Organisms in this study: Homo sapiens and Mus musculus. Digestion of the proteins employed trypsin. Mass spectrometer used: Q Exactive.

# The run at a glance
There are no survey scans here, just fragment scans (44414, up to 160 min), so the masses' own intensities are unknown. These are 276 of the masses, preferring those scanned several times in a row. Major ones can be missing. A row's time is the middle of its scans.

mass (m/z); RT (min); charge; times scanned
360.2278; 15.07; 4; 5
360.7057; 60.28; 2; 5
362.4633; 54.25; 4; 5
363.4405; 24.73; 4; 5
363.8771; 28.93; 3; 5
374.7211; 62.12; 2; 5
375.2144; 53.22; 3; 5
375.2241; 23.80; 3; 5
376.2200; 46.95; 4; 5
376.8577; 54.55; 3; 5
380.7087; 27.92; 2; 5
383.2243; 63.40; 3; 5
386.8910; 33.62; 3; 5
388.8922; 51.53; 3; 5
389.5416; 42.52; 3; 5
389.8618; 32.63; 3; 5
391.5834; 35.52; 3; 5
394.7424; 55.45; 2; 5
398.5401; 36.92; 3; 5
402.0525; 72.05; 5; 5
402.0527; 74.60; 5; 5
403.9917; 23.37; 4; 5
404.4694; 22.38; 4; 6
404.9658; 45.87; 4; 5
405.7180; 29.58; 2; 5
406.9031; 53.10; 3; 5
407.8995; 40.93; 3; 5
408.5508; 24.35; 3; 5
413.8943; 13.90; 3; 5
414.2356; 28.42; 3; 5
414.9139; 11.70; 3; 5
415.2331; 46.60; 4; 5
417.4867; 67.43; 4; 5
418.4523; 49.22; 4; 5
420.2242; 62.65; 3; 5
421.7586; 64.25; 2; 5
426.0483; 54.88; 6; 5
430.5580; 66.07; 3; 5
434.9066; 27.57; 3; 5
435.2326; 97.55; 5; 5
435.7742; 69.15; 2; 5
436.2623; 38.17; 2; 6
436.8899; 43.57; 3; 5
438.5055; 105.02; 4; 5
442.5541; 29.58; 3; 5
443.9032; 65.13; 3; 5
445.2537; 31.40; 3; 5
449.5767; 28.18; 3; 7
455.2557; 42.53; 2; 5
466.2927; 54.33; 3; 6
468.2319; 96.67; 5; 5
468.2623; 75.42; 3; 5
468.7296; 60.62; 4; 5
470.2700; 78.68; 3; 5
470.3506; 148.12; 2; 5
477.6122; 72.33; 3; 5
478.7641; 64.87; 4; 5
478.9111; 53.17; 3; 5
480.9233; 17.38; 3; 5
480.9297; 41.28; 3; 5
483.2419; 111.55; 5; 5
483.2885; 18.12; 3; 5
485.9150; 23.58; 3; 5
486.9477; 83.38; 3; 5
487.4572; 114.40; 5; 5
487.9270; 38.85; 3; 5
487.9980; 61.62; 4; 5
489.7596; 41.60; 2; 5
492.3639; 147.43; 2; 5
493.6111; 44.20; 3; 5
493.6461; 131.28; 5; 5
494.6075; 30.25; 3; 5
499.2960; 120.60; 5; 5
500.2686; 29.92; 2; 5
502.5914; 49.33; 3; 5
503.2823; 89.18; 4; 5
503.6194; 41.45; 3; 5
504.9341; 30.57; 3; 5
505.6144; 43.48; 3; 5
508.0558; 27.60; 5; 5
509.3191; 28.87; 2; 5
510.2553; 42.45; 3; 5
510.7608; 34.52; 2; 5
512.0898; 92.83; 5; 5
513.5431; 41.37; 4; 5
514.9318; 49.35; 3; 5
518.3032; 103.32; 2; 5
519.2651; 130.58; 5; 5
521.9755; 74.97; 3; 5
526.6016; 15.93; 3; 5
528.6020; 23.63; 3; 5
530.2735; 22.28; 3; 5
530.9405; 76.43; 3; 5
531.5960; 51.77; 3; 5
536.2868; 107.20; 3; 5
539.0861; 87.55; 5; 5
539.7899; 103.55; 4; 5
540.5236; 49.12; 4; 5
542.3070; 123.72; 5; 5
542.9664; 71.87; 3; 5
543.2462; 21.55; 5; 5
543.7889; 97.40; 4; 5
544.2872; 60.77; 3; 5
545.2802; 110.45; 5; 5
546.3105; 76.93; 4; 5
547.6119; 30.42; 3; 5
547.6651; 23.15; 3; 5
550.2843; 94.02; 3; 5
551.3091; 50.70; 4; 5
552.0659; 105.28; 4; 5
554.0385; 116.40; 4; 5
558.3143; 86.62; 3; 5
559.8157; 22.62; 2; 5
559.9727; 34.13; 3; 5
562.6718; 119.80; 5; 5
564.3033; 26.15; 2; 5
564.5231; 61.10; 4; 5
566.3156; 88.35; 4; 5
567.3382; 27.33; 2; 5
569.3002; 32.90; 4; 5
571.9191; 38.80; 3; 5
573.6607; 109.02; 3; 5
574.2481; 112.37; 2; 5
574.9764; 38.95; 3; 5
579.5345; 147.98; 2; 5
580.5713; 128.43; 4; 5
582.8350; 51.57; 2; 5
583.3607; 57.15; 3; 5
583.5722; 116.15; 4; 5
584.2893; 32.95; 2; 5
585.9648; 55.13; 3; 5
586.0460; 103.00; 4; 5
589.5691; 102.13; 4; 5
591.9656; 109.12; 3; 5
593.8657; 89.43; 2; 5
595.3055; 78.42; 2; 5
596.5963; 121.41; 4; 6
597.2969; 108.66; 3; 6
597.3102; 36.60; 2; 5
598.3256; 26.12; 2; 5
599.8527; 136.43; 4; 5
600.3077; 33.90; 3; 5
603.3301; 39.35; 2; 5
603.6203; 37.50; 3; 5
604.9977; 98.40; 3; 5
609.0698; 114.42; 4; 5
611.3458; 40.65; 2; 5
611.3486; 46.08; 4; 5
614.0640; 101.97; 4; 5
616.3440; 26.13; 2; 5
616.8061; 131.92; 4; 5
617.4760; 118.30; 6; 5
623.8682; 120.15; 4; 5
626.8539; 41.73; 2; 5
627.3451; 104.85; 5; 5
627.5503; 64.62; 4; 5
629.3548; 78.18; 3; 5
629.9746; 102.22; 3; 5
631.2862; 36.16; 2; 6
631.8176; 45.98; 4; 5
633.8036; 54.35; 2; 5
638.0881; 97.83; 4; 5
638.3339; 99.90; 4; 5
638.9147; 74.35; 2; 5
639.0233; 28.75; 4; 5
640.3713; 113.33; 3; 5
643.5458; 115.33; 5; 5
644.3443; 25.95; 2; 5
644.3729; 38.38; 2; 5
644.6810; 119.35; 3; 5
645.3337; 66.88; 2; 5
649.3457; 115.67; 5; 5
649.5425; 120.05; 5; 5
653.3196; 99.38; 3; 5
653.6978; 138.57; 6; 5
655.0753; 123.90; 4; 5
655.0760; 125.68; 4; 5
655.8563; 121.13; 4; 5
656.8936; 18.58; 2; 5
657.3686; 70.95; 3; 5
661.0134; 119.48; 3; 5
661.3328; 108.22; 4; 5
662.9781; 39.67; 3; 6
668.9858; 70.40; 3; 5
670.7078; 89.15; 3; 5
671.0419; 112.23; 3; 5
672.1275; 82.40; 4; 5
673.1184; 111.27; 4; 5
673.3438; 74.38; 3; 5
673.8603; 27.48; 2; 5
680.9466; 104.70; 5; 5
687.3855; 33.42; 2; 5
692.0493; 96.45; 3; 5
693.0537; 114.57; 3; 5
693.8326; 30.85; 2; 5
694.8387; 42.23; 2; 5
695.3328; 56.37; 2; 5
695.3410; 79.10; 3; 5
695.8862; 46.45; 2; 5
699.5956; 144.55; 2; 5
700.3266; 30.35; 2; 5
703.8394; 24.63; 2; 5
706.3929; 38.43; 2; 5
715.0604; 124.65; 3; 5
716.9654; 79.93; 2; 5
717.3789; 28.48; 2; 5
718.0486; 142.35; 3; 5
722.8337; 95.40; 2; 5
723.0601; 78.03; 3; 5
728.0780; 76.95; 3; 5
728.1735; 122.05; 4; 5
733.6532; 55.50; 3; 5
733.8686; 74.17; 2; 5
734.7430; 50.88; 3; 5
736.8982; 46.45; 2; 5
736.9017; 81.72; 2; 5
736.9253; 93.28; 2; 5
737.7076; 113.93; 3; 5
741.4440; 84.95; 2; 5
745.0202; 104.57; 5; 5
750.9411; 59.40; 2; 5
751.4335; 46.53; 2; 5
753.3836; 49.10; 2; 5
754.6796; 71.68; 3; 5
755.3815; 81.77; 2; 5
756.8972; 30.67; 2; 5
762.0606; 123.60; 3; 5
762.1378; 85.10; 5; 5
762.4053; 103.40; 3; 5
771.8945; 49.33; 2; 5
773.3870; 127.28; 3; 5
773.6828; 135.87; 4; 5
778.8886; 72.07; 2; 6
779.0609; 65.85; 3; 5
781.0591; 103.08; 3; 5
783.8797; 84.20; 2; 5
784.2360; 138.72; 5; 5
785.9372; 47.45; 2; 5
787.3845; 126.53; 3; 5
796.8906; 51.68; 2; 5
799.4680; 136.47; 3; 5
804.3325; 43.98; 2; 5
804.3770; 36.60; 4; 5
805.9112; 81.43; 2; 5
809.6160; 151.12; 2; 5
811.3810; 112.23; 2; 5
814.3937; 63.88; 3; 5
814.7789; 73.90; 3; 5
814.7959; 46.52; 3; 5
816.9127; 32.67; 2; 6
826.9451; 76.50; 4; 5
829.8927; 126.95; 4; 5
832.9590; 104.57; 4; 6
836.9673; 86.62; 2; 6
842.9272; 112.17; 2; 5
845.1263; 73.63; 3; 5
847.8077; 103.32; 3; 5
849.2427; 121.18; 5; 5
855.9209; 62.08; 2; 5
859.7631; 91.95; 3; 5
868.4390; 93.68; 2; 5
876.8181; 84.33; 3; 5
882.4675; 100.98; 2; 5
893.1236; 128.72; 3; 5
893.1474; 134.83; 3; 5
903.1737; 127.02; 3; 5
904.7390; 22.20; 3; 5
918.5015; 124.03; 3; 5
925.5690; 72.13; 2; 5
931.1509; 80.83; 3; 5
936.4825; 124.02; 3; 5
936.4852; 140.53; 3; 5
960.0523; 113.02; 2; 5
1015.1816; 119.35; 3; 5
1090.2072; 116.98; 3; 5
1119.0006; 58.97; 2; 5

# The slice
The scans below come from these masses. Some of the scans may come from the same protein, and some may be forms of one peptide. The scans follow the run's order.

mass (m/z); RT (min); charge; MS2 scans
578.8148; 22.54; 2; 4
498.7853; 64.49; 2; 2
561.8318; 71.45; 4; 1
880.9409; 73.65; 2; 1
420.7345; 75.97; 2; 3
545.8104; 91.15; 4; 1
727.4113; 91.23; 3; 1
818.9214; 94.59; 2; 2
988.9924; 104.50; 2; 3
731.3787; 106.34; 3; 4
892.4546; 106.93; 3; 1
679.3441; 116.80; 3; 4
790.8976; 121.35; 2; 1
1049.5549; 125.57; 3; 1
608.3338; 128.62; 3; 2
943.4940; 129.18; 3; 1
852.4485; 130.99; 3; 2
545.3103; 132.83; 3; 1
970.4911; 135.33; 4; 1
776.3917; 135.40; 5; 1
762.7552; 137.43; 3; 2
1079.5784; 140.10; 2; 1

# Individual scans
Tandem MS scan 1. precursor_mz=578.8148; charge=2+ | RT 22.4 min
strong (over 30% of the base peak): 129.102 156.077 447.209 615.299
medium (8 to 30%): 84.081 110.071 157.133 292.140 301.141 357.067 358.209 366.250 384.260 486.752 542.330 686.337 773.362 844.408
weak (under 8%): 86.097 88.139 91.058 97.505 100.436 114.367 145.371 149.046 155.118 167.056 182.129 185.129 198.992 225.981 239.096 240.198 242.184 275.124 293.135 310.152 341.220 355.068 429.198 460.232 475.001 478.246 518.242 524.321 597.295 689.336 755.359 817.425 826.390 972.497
Best hit: ALKASAPAPGHH (confidence 0.99)
Marked peaks:
  84.081 K-NH3 immonium
  86.097 L/I immonium
  110.071 H immonium
  156.077 y1
  157.133 a2
  185.129 b2
  242.184 int. LK
  275.124 y2-H2O
  292.140 int. PGH
  293.135 y2
  358.209 int. KASA
  366.250 b4-H2O
  384.260 b4
  429.198 y4-H2O
  447.209 y4
  460.232 int. PAPGH
  478.246 y10-NH3²⁺
  486.752 y10²⁺
  518.242 y5
  524.321 b6-H2O
  542.330 b6
  615.299 y6
  686.337 y7
  755.359 y8-H2O
  773.362 y8
  826.390 y9-H2O
  844.408 y9
  972.497 y10

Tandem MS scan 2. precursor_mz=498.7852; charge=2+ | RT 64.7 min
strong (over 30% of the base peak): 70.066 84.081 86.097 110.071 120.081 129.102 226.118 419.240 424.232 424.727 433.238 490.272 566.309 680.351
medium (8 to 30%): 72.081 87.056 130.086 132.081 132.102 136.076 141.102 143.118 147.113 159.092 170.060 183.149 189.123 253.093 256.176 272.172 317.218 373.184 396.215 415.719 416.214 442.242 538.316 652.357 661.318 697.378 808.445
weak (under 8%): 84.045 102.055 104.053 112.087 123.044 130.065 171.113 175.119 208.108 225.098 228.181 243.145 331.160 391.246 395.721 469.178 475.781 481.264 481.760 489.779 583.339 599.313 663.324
Best hit: RVYFNKGL (confidence 0.99)
Marked peaks:
  72.081 V immonium
  84.081 K-NH3 immonium
  86.097 L/I immonium
  87.056 N immonium
  112.087 R-NH3 immonium
  120.081 F immonium
  132.102 y1
  136.076 Y immonium
  171.113 y2-H2O
  189.123 y2
  228.181 a2
  243.145 int. NK
  256.176 b2
  317.218 y3
  391.246 a3
  395.721 b6-H2O²⁺
  396.215 b6-NH3²⁺
  419.240 b3
  424.232 b7-H2O²⁺
  424.727 b7-NH3²⁺
  433.238 b7²⁺
  489.779 prec-H2O²⁺
  490.272 prec-NH3²⁺
  538.316 a4
  566.309 b4
  652.357 a5
  663.324 b5-NH3
  680.351 b5
  808.445 b6

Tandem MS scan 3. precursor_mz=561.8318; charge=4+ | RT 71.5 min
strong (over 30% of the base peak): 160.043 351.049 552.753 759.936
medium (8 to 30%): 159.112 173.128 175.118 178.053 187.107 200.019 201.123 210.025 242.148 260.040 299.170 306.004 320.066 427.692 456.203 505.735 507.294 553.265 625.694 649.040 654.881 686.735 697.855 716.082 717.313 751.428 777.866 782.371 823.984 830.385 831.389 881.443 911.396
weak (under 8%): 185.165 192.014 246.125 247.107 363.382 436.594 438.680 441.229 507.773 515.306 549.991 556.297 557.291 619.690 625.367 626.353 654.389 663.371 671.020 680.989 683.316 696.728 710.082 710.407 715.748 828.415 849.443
Best hit: VSLANLKPNPGSKKPERRPR (confidence 0.90)
Marked peaks:
  159.112 a2
  175.118 y1
  187.107 b2
  299.170 int. LAN
  436.594 y11³⁺
  515.306 y18⁴⁺
  625.367 y16³⁺
  649.040 y17³⁺
  654.389 y11²⁺
  686.735 y18³⁺
  715.748 y19³⁺
  751.428 y13-NH3²⁺
  759.936 y13²⁺
  823.984 y14²⁺

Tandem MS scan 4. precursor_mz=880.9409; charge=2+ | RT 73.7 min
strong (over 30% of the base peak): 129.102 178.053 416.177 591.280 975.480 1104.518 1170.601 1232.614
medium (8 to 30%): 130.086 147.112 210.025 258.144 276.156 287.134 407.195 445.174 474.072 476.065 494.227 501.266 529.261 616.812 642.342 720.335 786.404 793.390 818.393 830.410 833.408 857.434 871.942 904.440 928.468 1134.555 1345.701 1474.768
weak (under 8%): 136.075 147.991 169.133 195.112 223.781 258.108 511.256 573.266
Best hit: TGQELKEAALEPSMEK (confidence 0.99)
Marked peaks:
  129.102 y1-H2O
  130.086 y1-NH3
  147.112 y1
  258.108 int. QE
  258.144 y2-H2O
  276.156 y2
  287.134 b3
  407.195 y3
  416.177 b4
  445.174 int. EPSM
  494.227 y4
  501.266 a5
  511.256 b5-H2O
  529.261 b5
  573.266 y5-H2O
  591.280 y5
  616.812 y11²⁺
  786.404 b7
  793.390 y14-NH3²⁺
  830.410 y15²⁺
  833.408 y7
  857.434 b8
  871.942 prec-H2O²⁺
  904.440 y8
  928.468 b9
  975.480 y9
  1104.518 y10
  1170.601 b11
  1232.614 y11
  1345.701 y12

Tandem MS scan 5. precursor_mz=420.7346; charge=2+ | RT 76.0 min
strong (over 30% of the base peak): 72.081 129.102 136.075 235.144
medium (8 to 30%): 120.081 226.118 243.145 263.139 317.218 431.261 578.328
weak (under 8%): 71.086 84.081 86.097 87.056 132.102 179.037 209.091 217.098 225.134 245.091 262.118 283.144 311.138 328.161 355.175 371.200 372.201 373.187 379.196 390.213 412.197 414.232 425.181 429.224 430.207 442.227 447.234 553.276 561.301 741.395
Compared with scan 2, this peptide measures about 156.10 Da lighter. The peaks in common include scan 2's y1 and y3. Moved by the same mass: scan 2's b3 to 263.139 (b2 here).
Best hit: VYFNKGL (confidence 0.99)
Marked peaks:
  72.081 V immonium
  84.081 K-NH3 immonium
  86.097 L/I immonium
  87.056 N immonium
  120.081 F immonium
  132.102 y1
  136.075 Y immonium
  235.144 a2
  243.145 int. NK
  262.118 int. FN
  263.139 b2
  283.144 int. YF-CO
  311.138 int. YF
  317.218 y3
  371.200 y6²⁺
  390.213 int. FNK
  414.232 y4-NH3
  425.181 int. YFN
  431.261 y4
  447.234 int. FNKG
  553.276 int. YFNK
  561.301 y5-NH3
  578.328 y5
  741.395 y6

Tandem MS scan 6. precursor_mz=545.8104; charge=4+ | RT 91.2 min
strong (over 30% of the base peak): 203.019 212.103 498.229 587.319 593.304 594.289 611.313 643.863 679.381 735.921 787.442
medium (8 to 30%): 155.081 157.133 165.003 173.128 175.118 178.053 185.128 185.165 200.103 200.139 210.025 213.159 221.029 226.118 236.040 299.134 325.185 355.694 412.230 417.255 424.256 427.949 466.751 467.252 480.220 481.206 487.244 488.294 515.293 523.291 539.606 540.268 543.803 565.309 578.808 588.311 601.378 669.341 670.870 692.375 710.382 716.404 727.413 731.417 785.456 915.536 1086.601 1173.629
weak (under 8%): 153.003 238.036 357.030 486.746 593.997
Best hit: QASPNIVIALSGNKADLANKR (confidence 0.99)
Marked peaks:
  157.133 int. IA-CO
  175.118 y1
  185.128 int. IA
  185.165 int. IV-CO
  200.103 b2
  200.139 int. KA
  212.103 int. PN
  213.159 int. IV
  299.134 int. SPN
  325.185 int. PNI
  417.255 y3
  424.256 int. PNIV
  480.220 b5-H2O
  481.206 b5-NH3
  488.294 y4
  498.229 b5
  515.293 y9²⁺
  543.803 y10²⁺
  578.808 y11-NH3²⁺
  587.319 y11²⁺
  593.304 b6-H2O
  594.289 b6-NH3
  601.378 y5
  611.313 b6
  643.863 y12²⁺
  670.870 y13-NH3²⁺
  679.381 y13²⁺
  692.375 b7-H2O
  710.382 b7
  716.404 y6
  727.413 y14-NH3²⁺
  735.921 y14²⁺
  785.456 y15²⁺
  787.442 y7
  915.536 y8
  1086.601 y10
  1173.629 y11

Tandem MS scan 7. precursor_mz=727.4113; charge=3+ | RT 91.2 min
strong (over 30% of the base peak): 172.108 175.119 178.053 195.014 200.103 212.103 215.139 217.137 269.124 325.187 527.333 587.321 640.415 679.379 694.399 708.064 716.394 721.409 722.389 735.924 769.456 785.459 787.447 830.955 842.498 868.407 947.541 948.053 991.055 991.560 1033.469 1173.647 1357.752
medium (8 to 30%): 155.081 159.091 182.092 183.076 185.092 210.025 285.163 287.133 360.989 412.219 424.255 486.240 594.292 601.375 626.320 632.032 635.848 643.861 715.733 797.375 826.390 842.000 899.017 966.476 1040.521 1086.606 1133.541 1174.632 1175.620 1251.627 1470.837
The same neutral mass as scan 6, at another charge and at about the same time. The peaks in common include that scan's y7, y10, y11, y11²⁺, y12²⁺, y13²⁺, y14²⁺ and y15²⁺.
Best hit: QASPNIVIALSGNKADLANKR (confidence 0.99)
Marked peaks:
  172.108 a2
  175.119 y1
  182.092 b2-H2O
  183.076 b2-NH3
  185.092 int. SP
  200.103 b2
  212.103 int. PN
  269.124 b3-H2O
  287.133 b3
  325.187 int. PNI
  412.219 int. SPNI
  424.255 int. PNIV
  587.321 y11²⁺
  594.292 b6-NH3
  601.375 y5
  632.032 y18³⁺
  643.861 y12²⁺
  679.379 y13²⁺
  716.394 y6
  721.409 prec-H2O³⁺
  735.924 y14²⁺
  785.459 y15²⁺
  787.447 y7
  842.000 y16²⁺
  842.498 y16²⁺ 13C
  899.017 y17²⁺
  947.541 y18²⁺
  991.055 y19²⁺
  991.560 y19²⁺ 13C
  1086.606 y10
  1173.647 y11
  1357.752 y13
  1470.837 y14

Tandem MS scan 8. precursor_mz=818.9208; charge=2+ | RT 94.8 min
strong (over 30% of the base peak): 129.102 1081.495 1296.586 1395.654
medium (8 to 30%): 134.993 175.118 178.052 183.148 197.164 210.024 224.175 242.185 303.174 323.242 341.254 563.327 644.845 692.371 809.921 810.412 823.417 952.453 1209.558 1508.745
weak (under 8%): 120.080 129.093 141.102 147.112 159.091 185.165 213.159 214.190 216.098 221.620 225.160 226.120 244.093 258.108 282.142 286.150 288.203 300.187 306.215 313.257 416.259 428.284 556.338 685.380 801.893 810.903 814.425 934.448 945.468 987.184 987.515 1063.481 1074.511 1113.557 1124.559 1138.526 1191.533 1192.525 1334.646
Best hit: KLVSQEEMEFIQR (confidence 0.99)
Marked peaks:
  120.080 F immonium
  175.118 y1
  185.165 int. LV-CO
  213.159 int. LV
  214.190 a2
  216.098 int. SQ
  224.175 b2-H2O
  225.160 b2-NH3
  242.185 b2
  258.108 int. QE
  286.150 y2-NH3
  303.174 y2
  313.257 a3
  323.242 b3-H2O
  341.254 b3
  416.259 y3
  428.284 b4
  556.338 b5
  563.327 y4
  685.380 b6
  692.371 y5
  809.921 prec-H2O²⁺
  810.412 prec-NH3²⁺
  814.425 b7
  823.417 y6
  934.448 y7-H2O
  945.468 b8
  952.453 y7
  1063.481 y8-H2O
  1074.511 b9
  1081.495 y8
  1191.533 y9-H2O
  1192.525 y9-NH3
  1209.558 y9
  1296.586 y10
  1334.646 b11
  1395.654 y11
  1508.745 y12

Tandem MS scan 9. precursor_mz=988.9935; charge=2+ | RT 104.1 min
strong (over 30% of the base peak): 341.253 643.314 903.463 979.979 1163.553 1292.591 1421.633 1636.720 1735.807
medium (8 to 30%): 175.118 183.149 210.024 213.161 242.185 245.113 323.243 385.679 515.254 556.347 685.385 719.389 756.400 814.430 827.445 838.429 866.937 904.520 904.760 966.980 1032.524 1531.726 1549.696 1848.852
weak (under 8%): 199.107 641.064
Compared with scan 8, the neutral mass is about 340.15 Da heavier. Shared peaks include scan 8's b2, b3, b5, b6 and b7. Moved by the same mass: scan 8's y1 to 515.254 (y5 here), y2 to 643.314 (y6 here), y3 to 756.400 (y7 here), y4 to 903.463 (y8 here), y5 to 1032.524 (y9 here).
Best hit: KLVSQEEMEFIQRGGPE (confidence 0.99)
Marked peaks:
  213.161 int. LV
  242.185 b2
  245.113 y2
  323.243 b3-H2O
  341.253 b3
  515.254 y5
  556.347 b5
  643.314 y6
  685.385 b6
  756.400 y7
  814.430 b7
  838.429 b14²⁺
  866.937 b15²⁺
  903.463 y8
  979.979 prec-H2O²⁺
  1032.524 y9
  1163.553 y10
  1292.591 y11
  1421.633 y12
  1549.696 y13
  1636.720 y14
  1735.807 y15
  1848.852 y16

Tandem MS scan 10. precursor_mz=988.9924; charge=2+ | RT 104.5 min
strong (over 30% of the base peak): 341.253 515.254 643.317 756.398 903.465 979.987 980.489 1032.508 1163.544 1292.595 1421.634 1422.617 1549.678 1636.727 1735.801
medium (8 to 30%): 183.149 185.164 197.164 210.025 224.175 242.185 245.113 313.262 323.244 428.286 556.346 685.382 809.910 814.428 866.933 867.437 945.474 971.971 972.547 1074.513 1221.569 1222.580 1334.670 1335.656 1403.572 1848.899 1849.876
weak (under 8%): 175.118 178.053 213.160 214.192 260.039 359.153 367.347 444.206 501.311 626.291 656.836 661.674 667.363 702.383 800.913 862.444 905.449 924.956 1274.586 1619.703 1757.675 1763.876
Same precursor as scan 9 and at about the same time. Shared peaks include that scan's y8, y9, y10, y11, y12, y13, y14 and y15.
Best hit: KLVSQEEMEFIQRGGPE (confidence 0.99)
Marked peaks:
  185.164 int. LV-CO
  213.160 int. LV
  214.192 a2
  224.175 b2-H2O
  242.185 b2
  245.113 y2
  313.262 a3
  323.244 b3-H2O
  341.253 b3
  359.153 y4
  428.286 b4
  444.206 int. VSQE
  515.254 y5
  556.346 b5
  626.291 y6-NH3
  643.317 y6
  685.382 b6
  756.398 y7
  800.913 b13-H2O²⁺
  809.910 b13²⁺
  814.428 b7
  866.933 b15²⁺
  867.437 b15²⁺ 13C
  903.465 y8
  924.956 y16²⁺
  945.474 b8
  979.987 prec-H2O²⁺
  980.489 prec-NH3²⁺
  1032.508 y9
  1074.513 b9
  1163.544 y10
  1221.569 b10
  1222.580 b10 13C
  1274.586 y11-H2O
  1292.595 y11
  1334.670 b11
  1421.634 y12
  1549.678 y13
  1619.703 y14-NH3
  1636.727 y14
  1735.801 y15
  1848.899 y16

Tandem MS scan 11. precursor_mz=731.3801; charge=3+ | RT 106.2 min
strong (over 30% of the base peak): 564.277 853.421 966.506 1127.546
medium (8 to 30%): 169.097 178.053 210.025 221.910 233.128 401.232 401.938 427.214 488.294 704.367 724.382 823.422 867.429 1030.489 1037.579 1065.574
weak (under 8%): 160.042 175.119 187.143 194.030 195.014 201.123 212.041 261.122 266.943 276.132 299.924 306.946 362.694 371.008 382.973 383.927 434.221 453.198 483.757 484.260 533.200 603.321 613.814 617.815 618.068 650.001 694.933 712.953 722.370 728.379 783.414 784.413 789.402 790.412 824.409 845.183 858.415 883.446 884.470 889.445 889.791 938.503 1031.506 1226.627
Best hit: RMLPPEELVPYYTDAKNR (confidence 0.99)
Marked peaks:
  175.119 y1
  233.128 int. PY-CO
  261.122 int. PY
  362.694 b6²⁺
  401.232 b3
  427.214 b7²⁺
  434.221 y7²⁺
  453.198 int. PPEE
  483.757 b8²⁺
  488.294 y4
  564.277 y9²⁺
  603.321 y5
  613.814 y10²⁺
  704.367 y6
  724.382 b6
  853.421 b7
  867.429 y7
  966.506 b8
  1030.489 y8
  1037.579 a9
  1065.574 b9
  1127.546 y9

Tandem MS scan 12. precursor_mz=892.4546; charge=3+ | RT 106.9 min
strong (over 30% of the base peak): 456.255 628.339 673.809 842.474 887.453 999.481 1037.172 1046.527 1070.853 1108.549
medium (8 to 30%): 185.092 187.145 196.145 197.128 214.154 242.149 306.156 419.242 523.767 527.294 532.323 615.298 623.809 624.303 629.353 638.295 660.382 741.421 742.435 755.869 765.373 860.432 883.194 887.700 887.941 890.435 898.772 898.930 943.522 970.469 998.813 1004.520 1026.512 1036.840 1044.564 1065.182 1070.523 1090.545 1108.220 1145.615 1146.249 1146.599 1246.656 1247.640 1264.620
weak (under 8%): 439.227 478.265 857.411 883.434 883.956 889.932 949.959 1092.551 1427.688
Best hit: not identified

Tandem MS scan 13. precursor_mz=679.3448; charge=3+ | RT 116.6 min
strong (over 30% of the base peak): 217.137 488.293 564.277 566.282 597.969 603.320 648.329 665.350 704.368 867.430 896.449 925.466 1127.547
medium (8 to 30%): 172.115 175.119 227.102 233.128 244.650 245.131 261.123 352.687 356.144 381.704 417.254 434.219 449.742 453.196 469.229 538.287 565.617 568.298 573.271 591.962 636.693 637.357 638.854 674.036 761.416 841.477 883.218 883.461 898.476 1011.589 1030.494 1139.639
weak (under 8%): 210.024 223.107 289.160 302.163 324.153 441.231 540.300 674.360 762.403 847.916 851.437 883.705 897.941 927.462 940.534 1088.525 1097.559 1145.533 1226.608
Compared with scan 11, the neutral mass is about 156.11 Da lighter. The peaks in common include that scan's y4, y5, y6, y7, y7²⁺, y8, y9 and y9²⁺. Shifted by that mass: scan 11's b3 to 245.131 (b2 here).
Best hit: MLPPEELVPYYTDAKNR (confidence 0.99)
Marked peaks:
  175.119 y1
  217.137 a2
  227.102 int. PE
  233.128 int. PY-CO
  244.650 y4²⁺
  245.131 b2
  261.123 int. PY
  289.160 y2
  302.163 y5²⁺
  324.153 int. PPE
  352.687 y6²⁺
  356.144 int. PEE
  417.254 y3
  434.219 y7²⁺
  453.196 int. PPEE
  469.229 int. PEEL
  488.293 y4
  564.277 y9²⁺
  565.617 y14³⁺
  566.282 int. PPEEL
  568.298 int. PEELV
  597.969 y15³⁺
  603.320 y5
  665.350 int. PPEELV
  704.368 y6
  847.916 y14²⁺
  867.430 y7
  896.449 y15²⁺
  1030.494 y8
  1127.547 y9
  1226.608 y10
Likely interfering peptide: ETRLVLEVAQHLGESTVR, charge 3, m/z 679.71; its peaks: y6 648.329, y7 761.416, b7 841.477, y8 898.476, b10 1139.639

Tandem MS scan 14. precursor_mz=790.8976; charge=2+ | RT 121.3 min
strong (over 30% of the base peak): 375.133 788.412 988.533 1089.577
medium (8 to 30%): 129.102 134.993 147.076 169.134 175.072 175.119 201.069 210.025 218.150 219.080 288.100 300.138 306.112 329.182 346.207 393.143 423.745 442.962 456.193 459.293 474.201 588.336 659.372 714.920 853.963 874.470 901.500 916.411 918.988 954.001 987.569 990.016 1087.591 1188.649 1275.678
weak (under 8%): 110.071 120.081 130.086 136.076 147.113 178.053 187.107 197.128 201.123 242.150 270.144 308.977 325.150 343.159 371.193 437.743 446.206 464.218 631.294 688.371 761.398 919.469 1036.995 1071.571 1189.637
Best hit: SSMSVTSLEAELQAK (confidence 0.99)
Marked peaks:
  129.102 y1-H2O
  130.086 y1-NH3
  147.076 a2
  147.113 y1
  175.072 b2
  187.107 int. SV
  201.069 int. SM-H2O
  201.123 y2-NH3
  218.150 y2
  219.080 int. SM
  242.150 int. LQ
  288.100 b3-H2O
  306.112 b3
  329.182 y3-NH3
  346.207 y3
  371.193 int. ELQ
  375.133 b4-H2O
  393.143 b4
  459.293 y4
  474.201 b5-H2O
  588.336 y5
  659.372 y6
  788.412 y7
  901.500 y8
  988.533 y9
  1071.571 y10-H2O
  1089.577 y10
  1188.649 y11
  1275.678 y12

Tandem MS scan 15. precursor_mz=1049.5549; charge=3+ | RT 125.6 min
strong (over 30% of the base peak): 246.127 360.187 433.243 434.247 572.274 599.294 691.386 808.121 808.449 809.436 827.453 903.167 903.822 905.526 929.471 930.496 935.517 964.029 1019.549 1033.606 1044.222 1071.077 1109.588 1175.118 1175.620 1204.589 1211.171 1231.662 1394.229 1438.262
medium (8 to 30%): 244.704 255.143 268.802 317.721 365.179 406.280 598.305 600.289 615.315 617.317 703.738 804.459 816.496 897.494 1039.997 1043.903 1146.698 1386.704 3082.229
Best hit: GSKSPDLLMYQGPPDTAEIIKTLPQKYR (confidence 0.90)
Marked peaks:
  255.143 b3-H2O
  360.187 b4
  572.274 b6
  691.386 y5
  804.459 y6
  905.526 y7
  929.471 b9
  935.517 y16²⁺
  964.029 y17²⁺
  1019.549 y18-NH3²⁺
  1033.606 y8
  1109.588 y19²⁺
  1146.698 y9
  1175.118 y20²⁺
  1175.620 y20²⁺ 13C
  1231.662 y21²⁺
  1394.229 y24²⁺

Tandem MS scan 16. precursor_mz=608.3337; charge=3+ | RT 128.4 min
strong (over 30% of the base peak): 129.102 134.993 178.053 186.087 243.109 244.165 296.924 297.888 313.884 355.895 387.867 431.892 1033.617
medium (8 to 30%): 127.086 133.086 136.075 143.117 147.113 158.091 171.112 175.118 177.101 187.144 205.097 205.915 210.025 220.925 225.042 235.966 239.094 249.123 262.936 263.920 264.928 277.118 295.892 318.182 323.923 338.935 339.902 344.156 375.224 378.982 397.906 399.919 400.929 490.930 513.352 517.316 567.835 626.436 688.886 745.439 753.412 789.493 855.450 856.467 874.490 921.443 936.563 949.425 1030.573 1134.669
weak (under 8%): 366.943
Best hit: LGFEGGQTPFYIRIPK (confidence 0.99)
Marked peaks:
  129.102 y1-H2O
  136.075 Y immonium
  143.117 a2
  147.113 y1
  171.112 b2
  243.109 int. GGQ
  244.165 y2
  318.182 b3
  344.156 int. GGQT
  513.352 y4
  517.316 y8²⁺
  567.835 y9²⁺
  626.436 y5
  688.886 y12²⁺
  753.412 y13²⁺
  789.493 y6
  855.450 y15²⁺
  936.563 y7
  1033.617 y8
  1134.669 y9

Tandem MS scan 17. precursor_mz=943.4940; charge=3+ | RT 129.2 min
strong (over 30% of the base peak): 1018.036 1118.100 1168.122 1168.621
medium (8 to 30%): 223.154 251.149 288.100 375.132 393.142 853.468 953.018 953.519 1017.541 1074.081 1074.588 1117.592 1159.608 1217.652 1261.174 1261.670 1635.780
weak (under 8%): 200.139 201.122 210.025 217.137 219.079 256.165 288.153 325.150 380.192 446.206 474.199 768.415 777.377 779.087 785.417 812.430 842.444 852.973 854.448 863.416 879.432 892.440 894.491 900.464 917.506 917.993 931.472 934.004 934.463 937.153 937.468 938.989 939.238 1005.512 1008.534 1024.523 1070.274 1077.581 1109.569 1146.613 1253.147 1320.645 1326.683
Best hit: SSMSVTSLEAELQAKIQESHPELRR via the M+2 peak (confidence 0.90)
Marked peaks:
  288.100 b3-H2O
  288.153 int. SVT
  375.132 b4-H2O
  393.142 b4
  474.199 b5-H2O
  852.973 y14²⁺
  853.468 y14²⁺ 13C
  894.491 y7
  917.506 y15²⁺
  937.153 prec-NH3³⁺
  953.018 y16²⁺
  953.519 y16²⁺ 13C
  1005.512 y8-H2O
  1008.534 y17-H2O²⁺
  1017.541 y17²⁺
  1018.036 y17²⁺ 13C
  1074.081 y18²⁺
  1074.588 y18²⁺ 13C
  1117.592 y19²⁺
  1118.100 y19²⁺ 13C
  1159.608 y20-NH3²⁺
  1168.122 y20²⁺
  1168.621 y20²⁺ 13C
  1217.652 y21²⁺
  1261.174 y22²⁺
  1261.670 y22²⁺ 13C
  1326.683 b24²⁺

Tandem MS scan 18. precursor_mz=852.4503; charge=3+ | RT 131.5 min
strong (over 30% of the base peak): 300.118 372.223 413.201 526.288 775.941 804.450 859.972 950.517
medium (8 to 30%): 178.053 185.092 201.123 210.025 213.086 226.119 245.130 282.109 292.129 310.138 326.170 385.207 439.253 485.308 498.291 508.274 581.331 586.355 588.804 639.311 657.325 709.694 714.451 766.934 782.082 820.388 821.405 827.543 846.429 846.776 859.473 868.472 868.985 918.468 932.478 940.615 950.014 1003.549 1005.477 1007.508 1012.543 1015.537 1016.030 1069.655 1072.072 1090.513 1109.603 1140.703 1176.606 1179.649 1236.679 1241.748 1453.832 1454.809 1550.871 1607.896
Best hit: SPDLLMYQGPPDTAEIIKTLPQK (confidence 0.99)
Marked peaks:
  185.092 b2
  213.086 int. PD
  226.119 int. PQ
  245.130 int. LM
  282.109 b3-H2O
  292.129 int. YQ
  300.118 b3
  310.138 int. PPD
  326.170 int. PDL
  372.223 y3
  385.207 a4
  413.201 b4
  439.253 int. PDLL
  485.308 y4
  498.291 a5
  508.274 b5-H2O
  526.288 b5
  586.355 y5
  639.311 b6-H2O
  657.325 b6
  714.451 y6
  766.934 y14-H2O²⁺
  775.941 y14²⁺
  804.450 y15²⁺
  820.388 b7
  827.543 y7
  846.776 prec-NH3³⁺
  859.473 y16-H2O²⁺
  859.972 y16-NH3²⁺
  868.472 y16²⁺
  940.615 y8
  950.014 y17²⁺
  950.517 y17²⁺ 13C
  1005.477 b9
  1015.537 y18²⁺
  1069.655 y9
  1072.072 y19²⁺
  1140.703 y10
  1241.748 y11
  1453.832 y13
  1550.871 y14
  1607.896 y15

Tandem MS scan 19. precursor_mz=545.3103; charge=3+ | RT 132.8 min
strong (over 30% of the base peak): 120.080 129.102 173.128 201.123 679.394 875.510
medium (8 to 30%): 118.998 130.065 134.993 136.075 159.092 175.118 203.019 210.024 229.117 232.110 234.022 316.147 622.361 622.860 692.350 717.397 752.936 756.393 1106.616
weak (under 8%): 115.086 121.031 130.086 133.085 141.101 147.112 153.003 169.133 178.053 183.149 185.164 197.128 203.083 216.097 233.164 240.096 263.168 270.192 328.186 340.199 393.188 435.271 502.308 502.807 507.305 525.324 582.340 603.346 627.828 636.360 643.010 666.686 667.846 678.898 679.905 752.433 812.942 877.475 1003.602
Best hit: SLDIVCKPVPFFLR (confidence 0.99)
Marked peaks:
  120.080 F immonium
  169.133 int. PV-CO
  173.128 a2
  175.118 y1
  197.128 int. PV
  201.123 b2
  203.083 int. VC
  229.117 int. LD
  232.110 int. CK
  270.192 y2-H2O
  316.147 b3
  328.186 int. DIV
  340.199 y5²⁺
  435.271 y3
  502.308 y8²⁺
  502.807 y8²⁺ 13C
  582.340 y4
  603.346 y10²⁺
  679.394 y5
  717.397 y12²⁺
  875.510 y7
  1003.602 y8
  1106.616 y9

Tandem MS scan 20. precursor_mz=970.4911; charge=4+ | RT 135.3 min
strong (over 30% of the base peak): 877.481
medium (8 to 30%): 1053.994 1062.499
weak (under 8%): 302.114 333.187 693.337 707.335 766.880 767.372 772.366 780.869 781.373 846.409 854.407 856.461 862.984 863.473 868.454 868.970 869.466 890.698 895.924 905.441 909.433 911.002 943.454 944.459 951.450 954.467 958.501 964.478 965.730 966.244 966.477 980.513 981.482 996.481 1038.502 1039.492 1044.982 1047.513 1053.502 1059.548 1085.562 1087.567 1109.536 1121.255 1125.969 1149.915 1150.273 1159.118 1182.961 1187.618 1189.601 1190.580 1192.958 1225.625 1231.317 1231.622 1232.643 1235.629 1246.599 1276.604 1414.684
Best hit: WDQSTFIGRANHFFTVTDPRNILLTNEQLESAR via the M+2 peak (confidence 0.90)
Marked peaks:
  302.114 b2
  333.187 y3
  707.335 b12²⁺
  772.366 b13-NH3²⁺
  780.869 b13²⁺
  781.373 b13²⁺ 13C
  854.407 b14²⁺
  868.970 y15-NH3²⁺
  869.466 y15-NH3²⁺ 13C
  877.481 y15²⁺
  895.924 b15-H2O²⁺
  954.467 b16²⁺
  965.730 prec-NH3⁴⁺
  996.481 b17-NH3²⁺
  1047.513 y9
  1053.502 b18-H2O²⁺
  1053.994 b18-NH3²⁺
  1062.499 b18²⁺
  1085.562 y19²⁺
  1149.915 y30³⁺
  1159.118 y20²⁺
  1232.643 y21²⁺
  1276.604 b11

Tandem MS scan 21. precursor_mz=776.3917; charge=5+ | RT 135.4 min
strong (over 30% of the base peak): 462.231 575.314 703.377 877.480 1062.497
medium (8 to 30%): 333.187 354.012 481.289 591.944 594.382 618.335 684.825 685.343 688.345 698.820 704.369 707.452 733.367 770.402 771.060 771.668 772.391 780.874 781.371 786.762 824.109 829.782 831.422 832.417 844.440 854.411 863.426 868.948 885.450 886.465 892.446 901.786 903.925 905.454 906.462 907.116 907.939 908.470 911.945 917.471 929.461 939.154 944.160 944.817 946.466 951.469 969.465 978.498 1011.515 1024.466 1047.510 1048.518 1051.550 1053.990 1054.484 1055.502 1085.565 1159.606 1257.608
Best hit: WDQSTFIGRANHFFTVTDPRNILLTNEQLESAR via the M+1 peak (confidence 0.60); else WDQSTFIGRANHFFTVTDPRN[+0.9840]ILLTNEQLESAR (confidence 0.15)
A deamidated peptide is hard to tell from a heavier isotope of the unmodified one.
Marked peaks (best match):
  333.187 y3
  462.231 y4
  481.289 int. PRNI
  575.314 y5
  698.820 b12-NH3²⁺
  703.377 y6
  707.452 int. PRNILL
  780.874 b13²⁺
  781.371 b13²⁺ 13C
  832.417 y7
  854.411 b14²⁺
  877.480 y15²⁺
  906.462 b23³⁺
  929.461 y24³⁺
  944.160 b24³⁺
  946.466 y8
  1047.510 y9
  1048.518 y9 13C
  1053.990 b18-NH3²⁺
  1054.484 b18-NH3²⁺ 13C
  1062.497 b18²⁺
  1085.565 y19²⁺

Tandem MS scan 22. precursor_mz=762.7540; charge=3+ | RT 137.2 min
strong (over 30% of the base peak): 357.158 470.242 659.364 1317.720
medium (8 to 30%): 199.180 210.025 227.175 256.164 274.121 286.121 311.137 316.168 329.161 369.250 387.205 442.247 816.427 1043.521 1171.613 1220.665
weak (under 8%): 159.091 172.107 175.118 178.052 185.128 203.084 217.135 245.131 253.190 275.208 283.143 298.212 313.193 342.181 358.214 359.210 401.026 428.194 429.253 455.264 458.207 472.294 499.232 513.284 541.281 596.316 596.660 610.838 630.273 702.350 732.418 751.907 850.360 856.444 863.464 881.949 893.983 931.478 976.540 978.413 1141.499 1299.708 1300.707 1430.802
Best hit: ILMAAPGMAIPPFIMNTLEKK (confidence 0.99)
Marked peaks:
  185.128 int. AI
  199.180 a2
  203.084 int. MA
  217.135 int. LM-CO
  227.175 b2
  245.131 int. LM
  274.121 int. MAA
  275.208 y2
  286.121 int. PGM
  316.168 int. LMA
  342.181 int. PPF
  357.158 int. APGM
  358.214 b3
  387.205 int. LMAA
  429.253 b4
  455.264 int. IPPF
  470.242 int. PGMAI
  610.838 y10²⁺
  659.364 y11²⁺
  732.418 y6
  856.444 b9
  863.464 y7
  893.983 y16²⁺
  976.540 y8
  1220.665 y10
  1299.708 y11-H2O
  1300.707 y11-NH3
  1317.720 y11
  1430.802 y12

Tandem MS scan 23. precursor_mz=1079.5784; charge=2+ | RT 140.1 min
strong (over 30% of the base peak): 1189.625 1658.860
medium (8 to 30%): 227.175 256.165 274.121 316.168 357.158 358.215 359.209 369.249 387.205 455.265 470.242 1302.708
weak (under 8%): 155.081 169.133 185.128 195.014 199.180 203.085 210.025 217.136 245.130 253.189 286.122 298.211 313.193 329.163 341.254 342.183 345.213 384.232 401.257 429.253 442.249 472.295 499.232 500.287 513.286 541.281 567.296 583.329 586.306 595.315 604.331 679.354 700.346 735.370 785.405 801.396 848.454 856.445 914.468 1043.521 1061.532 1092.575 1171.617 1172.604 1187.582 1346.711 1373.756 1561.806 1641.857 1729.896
Relative to scan 22, this peptide measures about 128.10 Da lighter. Recurring here: that scan's b2, b3, b4 and b9. Moved by the same mass: scan 22's y6 to 604.331 (y5 here), y7 to 735.370 (y6 here), y8 to 848.454 (y7 here), y10 to 1092.575 (y9 here), y11 to 1189.625 (y10 here).
Best hit: ILMAAPGMAIPPFIMNTLEK (confidence 0.99)
Marked peaks:
  155.081 int. PG
  185.128 int. AI
  199.180 a2
  203.085 int. MA
  217.136 int. LM-CO
  227.175 b2
  245.130 int. LM
  274.121 int. MAA
  286.122 int. PGM
  316.168 int. LMA
  342.183 int. PPF
  357.158 int. APGM
  358.215 b3
  387.205 int. LMAA
  401.257 a4
  429.253 b4
  455.265 int. IPPF
  470.242 int. PGMAI
  472.295 a5
  500.287 b5
  567.296 int. PGMAIP
  586.306 y10-H2O²⁺
  595.315 y10²⁺
  604.331 y5
  700.346 int. PPFIMN
  735.370 y6
  785.405 b8
  848.454 y7
  856.445 b9
  1092.575 y9
  1171.617 y10-H2O
  1172.604 y10-NH3
  1189.625 y10
  1302.708 y11
  1373.756 y12
  1561.806 y14
  1658.860 y15
  1729.896 y16

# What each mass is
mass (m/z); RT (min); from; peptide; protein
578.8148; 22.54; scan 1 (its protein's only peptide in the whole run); ALKASAPAPGHH; ATP5MJ (rests on one peptide)
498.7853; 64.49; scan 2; RVYFNKGL; SFXN1
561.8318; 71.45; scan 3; VSLANLKPNPGSKKPERRPR; MRPL15
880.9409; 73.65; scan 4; TGQELKEAALEPSMEK; GHITM
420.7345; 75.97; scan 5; VYFNKGL; SFXN1 (or a close relative)
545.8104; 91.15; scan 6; QASPNIVIALSGNKADLANKR; RAB5A
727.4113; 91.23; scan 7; QASPNIVIALSGNKADLANKR; RAB5A
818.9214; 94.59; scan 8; KLVSQEEMEFIQR; KGD4
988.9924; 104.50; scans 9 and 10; KLVSQEEMEFIQRGGPE; KGD4
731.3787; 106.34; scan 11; RMLPPEELVPYYTDAKNR; MRPL15
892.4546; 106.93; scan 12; unassigned; -
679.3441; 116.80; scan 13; MLPPEELVPYYTDAKNR; MRPL15
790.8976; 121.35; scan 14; SSMSVTSLEAELQAK; SFXN1
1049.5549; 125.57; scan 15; GSKSPDLLMYQGPPDTAEIIKTLPQKYR; KGD4
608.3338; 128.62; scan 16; LGFEGGQTPFYIRIPK; MRPL15
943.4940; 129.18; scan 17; SSMSVTSLEAELQAKIQESHPELRR via the M+2 peak; SFXN1
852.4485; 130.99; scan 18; SPDLLMYQGPPDTAEIIKTLPQK; KGD4
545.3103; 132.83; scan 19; SLDIVCKPVPFFLR; MRPL15
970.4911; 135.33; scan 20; WDQSTFIGRANHFFTVTDPRNILLTNEQLESAR via the M+2 peak; SFXN1
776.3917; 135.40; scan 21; WDQSTFIGRANHFFTVTDPRNILLTNEQLESAR via the M+1 peak (uncertain); SFXN1, if the peptide is right
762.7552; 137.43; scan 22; ILMAAPGMAIPPFIMNTLEKK; SFXN1
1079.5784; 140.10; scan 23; ILMAAPGMAIPPFIMNTLEK; SFXN1

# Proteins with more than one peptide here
- Scans 2, 5, 14, 17, 20, 22 and 23: 7 peptides of Sideroflexin-1 (SFXN1, Q9H9B4). These scans cover residues 16-48, 234-254 and 291-322 of its 322 residues. 1 of the peptides could also come from a close relative. Scan 21 may belong here too.
- Scans 3, 11, 13, 16 and 19: 5 peptides of Large ribosomal subunit protein uL15m (MRPL15, Q9P015). These scans cover residues 22-41, 65-80, 183-196 and 203-220 of its 296 residues.
- Scans 8, 9, 10, 15 and 18: 4 peptides of Alpha-ketoglutarate dehydrogenase component 4 (KGD4, P82909). These scans cover residues 58-85 and 87-103 of its 103 residues.